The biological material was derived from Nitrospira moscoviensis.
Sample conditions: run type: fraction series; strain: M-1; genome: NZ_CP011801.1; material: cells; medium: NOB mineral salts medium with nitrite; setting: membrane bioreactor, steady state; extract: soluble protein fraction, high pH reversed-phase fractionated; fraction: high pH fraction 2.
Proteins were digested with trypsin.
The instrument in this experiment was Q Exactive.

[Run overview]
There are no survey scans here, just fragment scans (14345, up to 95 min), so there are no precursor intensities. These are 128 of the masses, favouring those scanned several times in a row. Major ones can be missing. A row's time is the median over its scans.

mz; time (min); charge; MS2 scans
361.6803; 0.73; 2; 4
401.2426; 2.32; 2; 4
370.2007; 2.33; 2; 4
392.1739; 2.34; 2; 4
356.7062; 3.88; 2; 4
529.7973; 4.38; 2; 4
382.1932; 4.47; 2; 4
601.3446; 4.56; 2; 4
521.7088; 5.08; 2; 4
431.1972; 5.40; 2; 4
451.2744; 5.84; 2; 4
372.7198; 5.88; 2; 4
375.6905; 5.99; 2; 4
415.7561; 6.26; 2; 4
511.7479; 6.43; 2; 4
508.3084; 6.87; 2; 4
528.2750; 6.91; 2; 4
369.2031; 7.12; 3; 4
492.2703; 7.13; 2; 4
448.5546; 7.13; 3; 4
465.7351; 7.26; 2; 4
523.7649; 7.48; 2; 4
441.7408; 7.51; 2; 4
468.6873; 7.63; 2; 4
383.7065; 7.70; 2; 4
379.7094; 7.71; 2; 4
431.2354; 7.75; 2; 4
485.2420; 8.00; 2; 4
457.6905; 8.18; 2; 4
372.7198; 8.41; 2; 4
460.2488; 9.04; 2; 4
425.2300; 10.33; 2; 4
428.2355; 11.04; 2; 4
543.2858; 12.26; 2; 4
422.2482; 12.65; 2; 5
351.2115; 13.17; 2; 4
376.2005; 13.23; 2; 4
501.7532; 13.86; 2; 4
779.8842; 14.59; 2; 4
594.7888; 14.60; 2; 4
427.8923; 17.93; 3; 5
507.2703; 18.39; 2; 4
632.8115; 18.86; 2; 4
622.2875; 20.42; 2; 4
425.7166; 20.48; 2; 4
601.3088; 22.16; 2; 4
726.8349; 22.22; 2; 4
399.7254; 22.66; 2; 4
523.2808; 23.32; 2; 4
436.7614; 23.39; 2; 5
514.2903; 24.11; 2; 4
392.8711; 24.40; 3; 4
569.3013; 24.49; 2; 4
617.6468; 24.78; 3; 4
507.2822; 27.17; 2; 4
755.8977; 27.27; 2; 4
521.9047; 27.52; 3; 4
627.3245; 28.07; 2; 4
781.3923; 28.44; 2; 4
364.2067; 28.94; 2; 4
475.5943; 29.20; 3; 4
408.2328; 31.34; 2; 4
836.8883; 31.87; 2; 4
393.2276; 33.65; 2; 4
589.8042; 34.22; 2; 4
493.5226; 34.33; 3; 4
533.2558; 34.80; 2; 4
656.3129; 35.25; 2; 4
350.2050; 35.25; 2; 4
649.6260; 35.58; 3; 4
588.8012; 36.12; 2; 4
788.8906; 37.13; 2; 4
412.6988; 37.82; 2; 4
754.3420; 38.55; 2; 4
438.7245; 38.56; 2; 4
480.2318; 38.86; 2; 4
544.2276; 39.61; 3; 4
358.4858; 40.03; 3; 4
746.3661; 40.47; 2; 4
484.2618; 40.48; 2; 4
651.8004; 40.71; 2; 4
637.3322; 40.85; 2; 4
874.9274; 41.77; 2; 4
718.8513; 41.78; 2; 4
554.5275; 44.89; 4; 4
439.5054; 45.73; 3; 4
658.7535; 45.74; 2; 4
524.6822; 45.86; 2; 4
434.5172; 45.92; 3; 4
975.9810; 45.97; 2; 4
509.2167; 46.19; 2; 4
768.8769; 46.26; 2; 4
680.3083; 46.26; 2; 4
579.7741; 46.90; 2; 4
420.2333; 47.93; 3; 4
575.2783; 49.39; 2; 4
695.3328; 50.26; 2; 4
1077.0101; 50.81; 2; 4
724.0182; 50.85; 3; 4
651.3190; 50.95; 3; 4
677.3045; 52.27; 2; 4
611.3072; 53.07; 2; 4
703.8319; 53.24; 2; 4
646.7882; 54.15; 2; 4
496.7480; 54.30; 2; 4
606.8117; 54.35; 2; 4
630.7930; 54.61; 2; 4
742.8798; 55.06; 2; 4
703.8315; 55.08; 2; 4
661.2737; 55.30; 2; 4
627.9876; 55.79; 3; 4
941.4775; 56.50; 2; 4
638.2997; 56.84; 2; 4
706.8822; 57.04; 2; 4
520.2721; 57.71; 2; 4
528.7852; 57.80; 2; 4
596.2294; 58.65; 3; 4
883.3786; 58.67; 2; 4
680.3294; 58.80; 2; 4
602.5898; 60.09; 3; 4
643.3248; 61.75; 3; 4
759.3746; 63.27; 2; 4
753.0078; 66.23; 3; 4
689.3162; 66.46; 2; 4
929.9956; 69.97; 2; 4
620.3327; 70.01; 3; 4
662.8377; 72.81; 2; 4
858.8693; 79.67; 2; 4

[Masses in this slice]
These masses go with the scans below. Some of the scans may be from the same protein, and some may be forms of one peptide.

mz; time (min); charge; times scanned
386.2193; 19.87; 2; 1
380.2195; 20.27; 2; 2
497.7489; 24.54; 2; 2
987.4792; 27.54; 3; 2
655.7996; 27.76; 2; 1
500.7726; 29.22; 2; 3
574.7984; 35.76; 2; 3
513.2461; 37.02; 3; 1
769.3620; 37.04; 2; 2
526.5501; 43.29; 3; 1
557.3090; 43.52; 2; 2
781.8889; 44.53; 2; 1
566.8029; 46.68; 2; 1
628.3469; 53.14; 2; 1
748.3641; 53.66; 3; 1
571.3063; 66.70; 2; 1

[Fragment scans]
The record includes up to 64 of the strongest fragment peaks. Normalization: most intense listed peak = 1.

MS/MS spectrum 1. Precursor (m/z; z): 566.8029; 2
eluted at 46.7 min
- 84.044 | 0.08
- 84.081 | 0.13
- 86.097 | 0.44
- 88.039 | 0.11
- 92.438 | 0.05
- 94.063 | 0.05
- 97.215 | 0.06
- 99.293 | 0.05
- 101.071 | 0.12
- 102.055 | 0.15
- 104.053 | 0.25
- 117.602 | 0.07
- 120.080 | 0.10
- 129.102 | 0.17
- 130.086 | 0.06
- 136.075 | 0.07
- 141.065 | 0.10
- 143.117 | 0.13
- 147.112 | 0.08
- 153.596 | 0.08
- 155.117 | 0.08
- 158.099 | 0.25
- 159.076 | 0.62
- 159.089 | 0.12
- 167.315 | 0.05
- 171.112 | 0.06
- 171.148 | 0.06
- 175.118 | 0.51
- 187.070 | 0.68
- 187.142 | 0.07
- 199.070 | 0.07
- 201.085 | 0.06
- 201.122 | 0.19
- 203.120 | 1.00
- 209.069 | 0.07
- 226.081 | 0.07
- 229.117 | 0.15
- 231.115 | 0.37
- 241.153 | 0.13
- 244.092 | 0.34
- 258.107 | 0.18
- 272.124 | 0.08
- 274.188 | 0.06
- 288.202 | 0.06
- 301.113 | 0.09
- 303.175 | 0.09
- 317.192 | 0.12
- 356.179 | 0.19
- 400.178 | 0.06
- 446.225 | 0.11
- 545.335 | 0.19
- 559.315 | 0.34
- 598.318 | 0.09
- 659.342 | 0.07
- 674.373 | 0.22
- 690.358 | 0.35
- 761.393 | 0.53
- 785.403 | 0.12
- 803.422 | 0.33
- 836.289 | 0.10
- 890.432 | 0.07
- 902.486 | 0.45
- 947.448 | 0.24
Fragment annotation: Imm-E-H2O 84.044 | Imm-L/I 86.097 | Imm-E 102.055 | Imm-M 104.053 | y1 175.118 | a2 203.120 | b2 231.115 | y2 288.202 | y5 545.335 | y6 674.373 | y7-H2O 785.403 | y7 803.422 | y8 902.486
Suggested sequence: MVVEEVGTLR
Confidence: 99%
Apparently also in the isolation window: DAGEAMLEAAR [z=2] - b2 187.070 | b3 244.092 | y3 317.192 | y5 559.315 | y6 690.358 | y7 761.393 | y8 890.432

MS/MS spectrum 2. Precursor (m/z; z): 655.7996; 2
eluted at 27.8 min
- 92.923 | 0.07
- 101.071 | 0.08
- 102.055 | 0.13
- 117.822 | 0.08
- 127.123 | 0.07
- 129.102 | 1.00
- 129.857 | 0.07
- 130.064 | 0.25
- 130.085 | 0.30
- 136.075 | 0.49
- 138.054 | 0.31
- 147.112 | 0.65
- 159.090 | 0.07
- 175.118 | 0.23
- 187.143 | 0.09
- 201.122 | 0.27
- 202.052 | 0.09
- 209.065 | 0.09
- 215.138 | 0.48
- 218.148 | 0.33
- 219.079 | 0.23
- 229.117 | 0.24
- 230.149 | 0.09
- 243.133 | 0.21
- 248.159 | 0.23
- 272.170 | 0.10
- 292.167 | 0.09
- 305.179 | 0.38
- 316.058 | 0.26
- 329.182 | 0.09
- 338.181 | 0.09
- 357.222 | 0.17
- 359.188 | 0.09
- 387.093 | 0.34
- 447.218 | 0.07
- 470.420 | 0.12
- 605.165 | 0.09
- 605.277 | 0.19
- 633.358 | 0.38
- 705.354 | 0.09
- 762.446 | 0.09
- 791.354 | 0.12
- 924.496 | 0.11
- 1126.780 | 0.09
Fragment annotation: no assignments
Suggested sequence: no peptide assigned

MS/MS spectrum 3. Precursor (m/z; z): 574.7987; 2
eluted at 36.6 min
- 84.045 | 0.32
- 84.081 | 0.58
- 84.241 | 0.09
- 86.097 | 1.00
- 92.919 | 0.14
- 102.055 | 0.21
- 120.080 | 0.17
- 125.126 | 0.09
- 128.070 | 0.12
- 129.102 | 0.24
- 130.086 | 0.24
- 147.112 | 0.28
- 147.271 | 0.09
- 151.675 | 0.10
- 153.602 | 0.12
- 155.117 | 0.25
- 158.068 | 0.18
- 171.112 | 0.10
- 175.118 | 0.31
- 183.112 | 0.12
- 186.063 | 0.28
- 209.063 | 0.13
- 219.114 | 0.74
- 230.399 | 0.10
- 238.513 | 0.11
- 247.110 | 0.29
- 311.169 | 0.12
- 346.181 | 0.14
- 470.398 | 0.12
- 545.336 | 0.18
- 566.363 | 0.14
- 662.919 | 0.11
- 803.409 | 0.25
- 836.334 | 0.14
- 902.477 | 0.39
Relative to scan 1, the neutral mass is about 15.99 Da heavier. Shared peaks include that scan's y1, y5, y7 and y8. Shifted by that mass: scan 1's b2 to 247.110.
Fragment annotation: Imm-E-H2O 84.045 | Imm-L/I 86.097 | Imm-E 102.055 | y1 175.118 | b2-CH4SO 183.112 | a2 219.114 | b2 247.110 | b3 346.181 | y5 545.336 | y7 803.409 | y8 902.477
Suggested sequence: M[Oxidation]VVEEVGTLR
Confidence: 90%

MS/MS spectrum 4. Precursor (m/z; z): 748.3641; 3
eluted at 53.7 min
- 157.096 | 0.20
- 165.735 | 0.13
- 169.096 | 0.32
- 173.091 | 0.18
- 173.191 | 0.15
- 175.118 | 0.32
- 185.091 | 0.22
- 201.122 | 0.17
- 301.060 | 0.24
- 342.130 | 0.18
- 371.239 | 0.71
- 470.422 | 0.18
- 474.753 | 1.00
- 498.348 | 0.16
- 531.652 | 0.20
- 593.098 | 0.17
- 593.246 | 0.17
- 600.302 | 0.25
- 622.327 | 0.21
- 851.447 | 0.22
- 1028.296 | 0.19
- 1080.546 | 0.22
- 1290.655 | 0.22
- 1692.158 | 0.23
Fragment annotation: no assignments
Suggested sequence: unknown

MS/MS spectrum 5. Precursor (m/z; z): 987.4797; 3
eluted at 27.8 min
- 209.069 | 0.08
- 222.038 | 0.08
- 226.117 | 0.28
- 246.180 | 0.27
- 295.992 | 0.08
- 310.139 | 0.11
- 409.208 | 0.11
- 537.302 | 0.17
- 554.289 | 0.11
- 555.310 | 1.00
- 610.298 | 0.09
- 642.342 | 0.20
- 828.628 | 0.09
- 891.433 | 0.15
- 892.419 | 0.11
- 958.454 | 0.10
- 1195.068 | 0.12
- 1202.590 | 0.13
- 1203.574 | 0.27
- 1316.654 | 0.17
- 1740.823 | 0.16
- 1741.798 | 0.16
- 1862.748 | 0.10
Fragment annotation: int(PQ) 226.117 | y2 246.180 | int(PPD) 310.139 | b4-NH3 409.208 | y5-H2O 537.302 | b5 554.289 | y5 555.310 | b11^2 610.298 | y6 642.342 | b19^2 958.454 | y24-NH3^2 1195.068 | y12 1202.590 | y24^2 1203.574 | b12 1316.654 | y18 1740.823
Suggested sequence: EAKPQPTTQTHPAGNAQASTTEASPPDVK picked at isotope +1
Confidence: 90%

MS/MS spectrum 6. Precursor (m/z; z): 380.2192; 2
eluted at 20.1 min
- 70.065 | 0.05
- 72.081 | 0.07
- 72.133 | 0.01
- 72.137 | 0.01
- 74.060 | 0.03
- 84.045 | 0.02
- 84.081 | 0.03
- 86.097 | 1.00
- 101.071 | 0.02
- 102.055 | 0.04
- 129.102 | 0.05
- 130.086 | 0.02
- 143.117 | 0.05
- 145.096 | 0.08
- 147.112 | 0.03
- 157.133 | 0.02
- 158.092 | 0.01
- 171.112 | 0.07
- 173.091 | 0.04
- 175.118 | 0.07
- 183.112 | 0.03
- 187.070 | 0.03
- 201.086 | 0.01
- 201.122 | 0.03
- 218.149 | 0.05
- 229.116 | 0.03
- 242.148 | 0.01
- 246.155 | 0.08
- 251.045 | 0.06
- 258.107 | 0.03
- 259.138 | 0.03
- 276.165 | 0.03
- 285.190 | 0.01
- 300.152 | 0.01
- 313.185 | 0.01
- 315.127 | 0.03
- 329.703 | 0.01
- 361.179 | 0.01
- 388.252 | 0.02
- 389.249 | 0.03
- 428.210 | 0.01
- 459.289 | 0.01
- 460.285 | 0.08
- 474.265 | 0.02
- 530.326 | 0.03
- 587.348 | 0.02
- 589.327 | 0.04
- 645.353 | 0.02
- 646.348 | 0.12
Fragment annotation: Imm-T 74.060 | Imm-E-H2O 84.045 | Imm-L/I 86.097 | Imm-E 102.055 | a2 143.117 | y1-NH3 158.092 | b2 171.112 | int(EA-CO) 173.091 | y1 175.118 | int(GE) 187.070 | int(EA) 201.086 | int(GEA) 258.107 | y2-NH3 259.138 | y2 276.165 | b3 300.152 | y3 389.249 | y4 460.285 | y5 589.327 | y6 646.348
Suggested sequence: LGEALTR
Confidence: 99%

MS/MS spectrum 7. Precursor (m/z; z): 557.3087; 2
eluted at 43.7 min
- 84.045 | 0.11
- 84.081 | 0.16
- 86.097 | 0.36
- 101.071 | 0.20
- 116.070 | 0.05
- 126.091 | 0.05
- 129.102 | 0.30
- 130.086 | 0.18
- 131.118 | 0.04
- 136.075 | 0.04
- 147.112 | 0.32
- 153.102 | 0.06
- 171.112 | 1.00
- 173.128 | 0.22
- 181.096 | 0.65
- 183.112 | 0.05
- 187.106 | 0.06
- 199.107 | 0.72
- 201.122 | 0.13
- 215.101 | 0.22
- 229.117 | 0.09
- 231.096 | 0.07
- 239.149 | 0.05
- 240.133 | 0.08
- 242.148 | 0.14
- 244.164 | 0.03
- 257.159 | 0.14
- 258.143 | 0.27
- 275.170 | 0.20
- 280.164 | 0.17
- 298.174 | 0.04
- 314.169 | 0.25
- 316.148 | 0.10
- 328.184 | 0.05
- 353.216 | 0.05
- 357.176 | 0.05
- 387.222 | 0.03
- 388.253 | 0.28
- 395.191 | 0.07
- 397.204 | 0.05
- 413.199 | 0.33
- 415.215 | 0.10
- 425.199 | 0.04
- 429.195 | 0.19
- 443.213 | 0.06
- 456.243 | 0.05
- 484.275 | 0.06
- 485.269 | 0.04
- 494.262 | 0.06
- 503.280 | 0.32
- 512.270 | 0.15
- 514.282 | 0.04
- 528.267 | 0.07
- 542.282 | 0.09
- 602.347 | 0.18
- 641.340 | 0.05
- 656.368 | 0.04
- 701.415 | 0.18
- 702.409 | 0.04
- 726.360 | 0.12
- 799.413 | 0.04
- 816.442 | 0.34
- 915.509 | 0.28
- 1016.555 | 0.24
Fragment annotation: Imm-Q-NH3 84.045 | Imm-K-NH3 84.081 | Imm-L/I 86.097 | Imm-Q 101.071 | y1-H2O 129.102 | y1-NH3 130.086 | y1 147.112 | a2 171.112 | int(TV-CO) 173.128 | b2-H2O 181.096 | int(TV-H2O) 183.112 | int(VD-CO) 187.106 | b2 199.107 | int(TV) 201.122 | int(VD) 215.101 | int(DL) 229.117 | int(LQ) 242.148 | y2-H2O 257.159 | y2-NH3 258.143 | y2 275.170 | b3-H2O 280.164 | b3 298.174 | int(VDV) 314.169 | int(TVD) 316.148 | int(VDL) 328.184 | int(DLQ) 357.176 | y3 388.253 | b4-H2O 395.191 | b4 413.199 | int(TVDV) 415.215 | int(DVVD) 429.195 | int(VDLQ) 456.243 | a5 484.275 | y4-H2O 485.269 | b5-H2O 494.262 | y4 503.280 | b5 512.270 | y5 602.347 | y6 701.415 | b7 726.360 | y7-NH3 799.413 | y7 816.442 | y8 915.509 | y9 1016.555
Suggested sequence: PTVDVVDLQK
Confidence: 99%

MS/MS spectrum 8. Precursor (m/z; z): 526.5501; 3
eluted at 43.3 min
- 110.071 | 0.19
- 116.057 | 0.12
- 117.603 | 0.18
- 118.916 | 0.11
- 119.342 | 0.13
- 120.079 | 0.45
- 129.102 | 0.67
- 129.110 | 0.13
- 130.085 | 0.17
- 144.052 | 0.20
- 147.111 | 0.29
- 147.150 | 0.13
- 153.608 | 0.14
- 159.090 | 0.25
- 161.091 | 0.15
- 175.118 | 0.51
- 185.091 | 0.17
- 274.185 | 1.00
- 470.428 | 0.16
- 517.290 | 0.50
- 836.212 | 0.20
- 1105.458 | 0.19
Fragment annotation: no assignments
Suggested sequence: unknown

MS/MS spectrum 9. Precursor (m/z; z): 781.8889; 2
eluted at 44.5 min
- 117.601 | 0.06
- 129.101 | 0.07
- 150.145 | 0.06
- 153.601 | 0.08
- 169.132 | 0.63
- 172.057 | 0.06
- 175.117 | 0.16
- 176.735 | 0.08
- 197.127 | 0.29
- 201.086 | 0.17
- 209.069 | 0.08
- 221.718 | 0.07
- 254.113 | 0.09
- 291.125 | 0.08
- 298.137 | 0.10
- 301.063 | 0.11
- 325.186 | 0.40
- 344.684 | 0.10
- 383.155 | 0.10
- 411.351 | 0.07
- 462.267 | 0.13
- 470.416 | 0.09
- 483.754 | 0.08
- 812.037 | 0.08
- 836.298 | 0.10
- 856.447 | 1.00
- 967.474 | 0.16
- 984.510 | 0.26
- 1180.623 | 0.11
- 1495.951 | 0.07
Fragment annotation: int(PV-CO) 169.132 | y1 175.117 | int(PV) 197.127 | int(AE) 201.086 | b3 254.113 | int(AEP) 298.137 | int(PVQ) 325.186 | b4 383.155 | y4 462.267 | y9-H2O^2 483.754 | y8 856.447 | y9-NH3 967.474 | y9 984.510 | y11 1180.623
Suggested sequence: [Gln->pyro-Glu]-QAAEPVQPAPETVSR
Confidence: 90%

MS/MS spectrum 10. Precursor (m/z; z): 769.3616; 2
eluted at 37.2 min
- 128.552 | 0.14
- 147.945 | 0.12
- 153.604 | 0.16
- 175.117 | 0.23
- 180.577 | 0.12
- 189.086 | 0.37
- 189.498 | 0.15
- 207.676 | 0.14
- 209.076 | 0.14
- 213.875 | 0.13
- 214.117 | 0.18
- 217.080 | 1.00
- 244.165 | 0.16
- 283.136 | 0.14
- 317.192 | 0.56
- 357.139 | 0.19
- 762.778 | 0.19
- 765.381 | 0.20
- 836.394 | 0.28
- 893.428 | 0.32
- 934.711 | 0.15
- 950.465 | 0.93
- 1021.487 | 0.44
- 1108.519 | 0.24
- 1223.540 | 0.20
Fragment annotation: y1 175.117 | a2 189.086 | int(VN) 214.117 | b2 217.080 | y3 317.192 | y7 765.381 | y9 893.428 | y10 950.465 | y11 1021.487 | y12 1108.519
Suggested sequence: SEVNSAGGAAYVDAAR
Confidence: 90%

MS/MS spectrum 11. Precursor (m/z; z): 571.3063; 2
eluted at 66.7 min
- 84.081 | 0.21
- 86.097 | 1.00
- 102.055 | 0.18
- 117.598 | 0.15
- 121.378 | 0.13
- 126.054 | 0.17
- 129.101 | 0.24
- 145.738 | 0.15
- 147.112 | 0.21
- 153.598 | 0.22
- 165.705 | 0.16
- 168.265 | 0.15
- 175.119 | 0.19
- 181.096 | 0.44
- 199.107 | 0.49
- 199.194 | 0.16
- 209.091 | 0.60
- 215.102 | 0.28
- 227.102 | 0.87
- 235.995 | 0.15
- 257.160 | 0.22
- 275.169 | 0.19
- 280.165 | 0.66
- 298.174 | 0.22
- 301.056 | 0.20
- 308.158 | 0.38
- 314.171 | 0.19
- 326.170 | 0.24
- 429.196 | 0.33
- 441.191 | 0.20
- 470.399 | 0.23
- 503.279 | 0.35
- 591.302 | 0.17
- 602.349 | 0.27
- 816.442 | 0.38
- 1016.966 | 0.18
Relative to scan 7, the neutral mass is about 28.00 Da heavier. Recurring here: that scan's y1, y2, y4, y5 and y7. Moved by the same mass: scan 7's b2 to 227.102, b3 to 326.170, b4 to 441.191.
Fragment annotation: Imm-K-NH3 84.081 | Imm-L/I 86.097 | b1 126.054 | y1-H2O 129.101 | y1 147.112 | a2 199.107 | b2-H2O 209.091 | int(VD) 215.102 | b2 227.102 | y2-H2O 257.160 | y2 275.169 | a3 298.174 | b3-H2O 308.158 | int(VDV) 314.171 | b3 326.170 | int(DVVD) 429.196 | b4 441.191 | y4 503.279 | y5 602.349 | y7 816.442
Suggested sequence: [Formyl]-PTVDVVDLQK
Confidence: 85%
Alternative assignments: other 15%

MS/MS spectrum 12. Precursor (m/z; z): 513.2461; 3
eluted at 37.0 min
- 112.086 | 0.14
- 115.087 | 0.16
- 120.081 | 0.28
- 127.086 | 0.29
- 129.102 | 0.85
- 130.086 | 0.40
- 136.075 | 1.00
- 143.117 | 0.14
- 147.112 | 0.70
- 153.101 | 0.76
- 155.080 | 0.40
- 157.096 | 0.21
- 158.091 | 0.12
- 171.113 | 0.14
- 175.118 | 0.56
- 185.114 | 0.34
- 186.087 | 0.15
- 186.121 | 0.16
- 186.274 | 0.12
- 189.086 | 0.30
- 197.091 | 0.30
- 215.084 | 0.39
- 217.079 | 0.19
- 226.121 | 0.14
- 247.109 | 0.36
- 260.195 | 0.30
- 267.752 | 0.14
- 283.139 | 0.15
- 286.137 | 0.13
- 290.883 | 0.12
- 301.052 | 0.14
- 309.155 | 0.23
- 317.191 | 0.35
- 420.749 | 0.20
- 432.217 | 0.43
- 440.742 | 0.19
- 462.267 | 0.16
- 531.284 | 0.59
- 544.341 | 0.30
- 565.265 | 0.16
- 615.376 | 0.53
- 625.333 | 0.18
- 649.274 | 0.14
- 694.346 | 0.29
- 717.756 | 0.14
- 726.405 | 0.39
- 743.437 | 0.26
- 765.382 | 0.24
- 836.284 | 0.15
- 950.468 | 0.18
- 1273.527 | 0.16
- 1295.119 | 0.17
Same neutral mass as scan 10, at another charge and at about the same time. Shared peaks include scan 10's b2, y1, y3, y7 and y10.
Fragment annotation: Imm-R-NH3 112.086 | Imm-Y 136.075 | y1-NH3 158.091 | y1 175.118 | int(AGG) 186.087 | a2 189.086 | b2 217.079 | int(VDA) 286.137 | y3 317.191 | y4 432.217 | y5 531.284 | y6 694.346 | y7 765.382 | y10 950.468
Suggested sequence: SEVNSAGGAAYVDAAR
Confidence: 99%

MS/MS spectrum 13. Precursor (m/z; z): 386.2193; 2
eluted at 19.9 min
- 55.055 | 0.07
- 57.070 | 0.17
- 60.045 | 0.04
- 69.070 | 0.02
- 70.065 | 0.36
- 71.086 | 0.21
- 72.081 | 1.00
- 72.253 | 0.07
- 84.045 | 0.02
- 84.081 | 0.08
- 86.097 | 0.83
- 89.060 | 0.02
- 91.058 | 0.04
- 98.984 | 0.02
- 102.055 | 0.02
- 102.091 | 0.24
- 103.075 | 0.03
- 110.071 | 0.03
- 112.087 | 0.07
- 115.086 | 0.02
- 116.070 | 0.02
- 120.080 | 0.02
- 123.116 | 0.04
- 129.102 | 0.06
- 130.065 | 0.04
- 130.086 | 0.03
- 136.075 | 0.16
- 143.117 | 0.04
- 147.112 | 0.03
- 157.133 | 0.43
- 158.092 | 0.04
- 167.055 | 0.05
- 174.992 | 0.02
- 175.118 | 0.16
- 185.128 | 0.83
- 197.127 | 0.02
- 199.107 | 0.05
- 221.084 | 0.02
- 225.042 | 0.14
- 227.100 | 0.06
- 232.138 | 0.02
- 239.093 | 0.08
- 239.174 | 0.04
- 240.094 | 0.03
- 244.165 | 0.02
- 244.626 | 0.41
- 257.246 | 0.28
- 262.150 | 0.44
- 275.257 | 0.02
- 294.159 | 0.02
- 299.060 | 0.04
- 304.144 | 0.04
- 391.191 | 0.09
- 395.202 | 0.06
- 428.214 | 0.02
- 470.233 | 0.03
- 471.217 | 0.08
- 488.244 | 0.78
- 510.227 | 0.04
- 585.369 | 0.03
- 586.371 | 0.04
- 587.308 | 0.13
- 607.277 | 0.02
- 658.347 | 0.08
Fragment annotation: Imm-S 60.045 | Imm-P 70.065 | Imm-V 72.081 | Imm-E-H2O 84.045 | Imm-L/I 86.097 | Imm-E 102.055 | Imm-R-NH3 112.087 | a2 157.133 | y1-NH3 158.092 | y1 175.118 | b2 185.128 | int(VP) 197.127 | int(PE-CO) 199.107 | int(PE) 227.100 | y4^2 244.626 | y2 262.150 | y5^2 294.159 | y3 391.191 | y4-H2O 470.233 | y4-NH3 471.217 | y4 488.244 | y5 587.308 | y6 658.347
Suggested sequence: LAVPESR
Confidence: 99%

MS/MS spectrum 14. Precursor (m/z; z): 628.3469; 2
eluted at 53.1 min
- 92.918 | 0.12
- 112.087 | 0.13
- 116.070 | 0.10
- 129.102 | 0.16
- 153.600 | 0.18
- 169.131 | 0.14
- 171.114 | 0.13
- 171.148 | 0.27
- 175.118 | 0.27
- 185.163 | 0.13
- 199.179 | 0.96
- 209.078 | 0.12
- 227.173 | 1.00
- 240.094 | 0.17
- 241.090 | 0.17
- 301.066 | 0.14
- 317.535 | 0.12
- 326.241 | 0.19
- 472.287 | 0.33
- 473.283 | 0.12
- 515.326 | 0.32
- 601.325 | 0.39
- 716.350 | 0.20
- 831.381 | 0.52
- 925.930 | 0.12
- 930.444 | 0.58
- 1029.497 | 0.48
Fragment annotation: Imm-R-NH3 112.087 | y1 175.118 | a2 199.179 | b2 227.173 | b3 326.241 | y4 472.287 | y5 601.325 | y6 716.350 | y7 831.381 | y8 930.444
Suggested sequence: ILVVDDEPSIR
Confidence: 99%

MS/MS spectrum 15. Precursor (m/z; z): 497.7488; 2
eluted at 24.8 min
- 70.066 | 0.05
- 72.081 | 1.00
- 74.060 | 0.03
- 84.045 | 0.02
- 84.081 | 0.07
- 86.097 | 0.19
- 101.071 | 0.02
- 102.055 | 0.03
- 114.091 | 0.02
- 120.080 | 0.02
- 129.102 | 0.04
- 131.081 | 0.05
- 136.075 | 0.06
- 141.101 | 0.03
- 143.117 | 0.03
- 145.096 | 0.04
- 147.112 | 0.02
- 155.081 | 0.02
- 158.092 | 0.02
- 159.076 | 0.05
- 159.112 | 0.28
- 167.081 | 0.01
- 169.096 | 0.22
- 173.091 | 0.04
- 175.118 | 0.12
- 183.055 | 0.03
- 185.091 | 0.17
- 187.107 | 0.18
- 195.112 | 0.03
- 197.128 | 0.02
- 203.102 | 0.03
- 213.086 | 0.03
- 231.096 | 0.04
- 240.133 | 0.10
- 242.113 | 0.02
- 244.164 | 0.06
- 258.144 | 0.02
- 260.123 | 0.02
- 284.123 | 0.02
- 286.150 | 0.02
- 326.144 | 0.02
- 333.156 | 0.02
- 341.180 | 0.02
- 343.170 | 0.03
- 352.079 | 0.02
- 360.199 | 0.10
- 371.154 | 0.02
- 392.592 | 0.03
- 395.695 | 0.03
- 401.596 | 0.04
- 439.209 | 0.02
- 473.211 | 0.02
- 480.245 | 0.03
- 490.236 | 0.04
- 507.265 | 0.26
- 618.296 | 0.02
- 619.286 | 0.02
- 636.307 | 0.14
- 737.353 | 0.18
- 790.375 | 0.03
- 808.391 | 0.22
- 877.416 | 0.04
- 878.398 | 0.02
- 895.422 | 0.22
Fragment annotation: Imm-V 72.081 | Imm-T 74.060 | Imm-E-H2O 84.045 | Imm-Q 101.071 | Imm-E 102.055 | Imm-F 120.080 | int(SA-CO) 131.081 | int(AT-CO) 145.096 | int(AT-H2O) 155.081 | y1-NH3 158.092 | int(SA) 159.076 | a2 159.112 | b2-H2O 169.096 | int(AT) 173.091 | y1 175.118 | b2 187.107 | int(TE-CO) 203.102 | int(TE-H2O) 213.086 | int(TE) 231.096 | b3-H2O 240.133 | int(SAT-H2O) 242.113 | b3 258.144 | int(SAT) 260.123 | y2-NH3 286.150 | int(FGQ) 333.156 | b4-H2O 341.180 | y3-NH3 343.170 | y3 360.199 | y7-H2O^2 395.695 | y8-H2O^2 439.209 | y4-NH3 490.236 | y4 507.265 | y5-H2O 618.296 | y5-NH3 619.286 | y5 636.307 | y6 737.353 | y7-H2O 790.375 | y7 808.391 | y8-H2O 877.416 | y8-NH3 878.398 | y8 895.422
Suggested sequence: VSATEFGQR
Confidence: 99%

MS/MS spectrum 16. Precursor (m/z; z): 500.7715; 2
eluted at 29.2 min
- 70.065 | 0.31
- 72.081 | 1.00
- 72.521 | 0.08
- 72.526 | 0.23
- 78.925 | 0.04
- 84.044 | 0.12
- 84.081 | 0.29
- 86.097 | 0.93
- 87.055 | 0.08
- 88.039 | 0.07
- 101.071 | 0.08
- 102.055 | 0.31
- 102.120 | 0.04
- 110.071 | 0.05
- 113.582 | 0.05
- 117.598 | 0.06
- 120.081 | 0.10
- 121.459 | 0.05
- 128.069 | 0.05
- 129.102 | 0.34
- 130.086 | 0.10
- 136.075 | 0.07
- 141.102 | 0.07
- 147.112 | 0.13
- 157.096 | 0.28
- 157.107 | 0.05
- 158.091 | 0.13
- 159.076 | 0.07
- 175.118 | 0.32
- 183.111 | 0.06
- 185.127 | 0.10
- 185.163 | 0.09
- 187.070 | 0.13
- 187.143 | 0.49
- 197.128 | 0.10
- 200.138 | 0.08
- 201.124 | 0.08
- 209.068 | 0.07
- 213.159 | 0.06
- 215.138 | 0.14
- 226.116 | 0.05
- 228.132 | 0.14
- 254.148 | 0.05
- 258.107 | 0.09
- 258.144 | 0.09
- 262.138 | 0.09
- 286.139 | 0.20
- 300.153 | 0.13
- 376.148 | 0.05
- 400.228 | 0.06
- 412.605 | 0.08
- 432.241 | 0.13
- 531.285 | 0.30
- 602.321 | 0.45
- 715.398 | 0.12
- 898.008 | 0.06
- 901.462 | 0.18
Fragment annotation: Imm-V 72.081 | Imm-E-H2O 84.044 | Imm-L/I 86.097 | Imm-E 102.055 | a2 129.102 | b2 157.096 | y1-H2O 157.107 | y1-NH3 158.091 | int(GE-CO) 159.076 | y1 175.118 | int(LA) 185.127 | int(GE) 187.070 | int(AGE) 258.107 | a3 258.144 | b3 286.139 | int(GEL) 300.153 | y5 531.285 | y6 602.321 | y7 715.398 | y9 901.462
Suggested sequence: VGELAGEVAR
Confidence: 99%

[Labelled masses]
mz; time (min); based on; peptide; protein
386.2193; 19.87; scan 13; LAVPESR; hemA
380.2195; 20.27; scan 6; LGEALTR; hemA
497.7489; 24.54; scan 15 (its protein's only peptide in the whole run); VSATEFGQR; hupS (rests on one peptide)
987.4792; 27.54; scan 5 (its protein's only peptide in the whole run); EAKPQPTTQTHPAGNAQASTTEASPPDVK picked at isotope +1; SWIM-type domain-containing protein (A0A0K2G7W1) (rests on one peptide)
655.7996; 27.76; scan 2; unknown; -
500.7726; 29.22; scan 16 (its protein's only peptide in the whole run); VGELAGEVAR; SWIM-type domain-containing protein (A0A0K2G7W1) (rests on one peptide)
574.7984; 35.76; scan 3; M[Oxidation]VVEEVGTLR; hemA
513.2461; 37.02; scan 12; SEVNSAGGAAYVDAAR; hemA
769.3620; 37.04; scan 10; SEVNSAGGAAYVDAAR; hemA
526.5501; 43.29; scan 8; unknown; -
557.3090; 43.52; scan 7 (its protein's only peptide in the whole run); PTVDVVDLQK; rplD (rests on one peptide)
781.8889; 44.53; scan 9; [Gln->pyro-Glu]-QAAEPVQPAPETVSR; hemA
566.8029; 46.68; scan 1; MVVEEVGTLR; hemA
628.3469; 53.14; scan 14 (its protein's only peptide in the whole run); ILVVDDEPSIR; Putative transcriptional regulator ycf27 (A0A0K2G794) (rests on one peptide)
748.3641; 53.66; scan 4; unknown; -
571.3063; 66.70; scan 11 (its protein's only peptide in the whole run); [Formyl]-PTVDVVDLQK; rplD (rests on one peptide)

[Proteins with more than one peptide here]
- Scans 1, 3, 6, 9, 10, 12 and 13: 5 peptides of Glutamyl-tRNA reductase (hemA, A0A0K2GC53). These scans cover residues 21-34, 325-334, 400-415 and 442-456 of its 460 residues.
- Scans 5 and 16: 2 peptides of SWIM-type domain-containing protein (NITMOv2_0263, A0A0K2G7W1). These scans cover residues 114-142 and 250-259 of its 302 residues.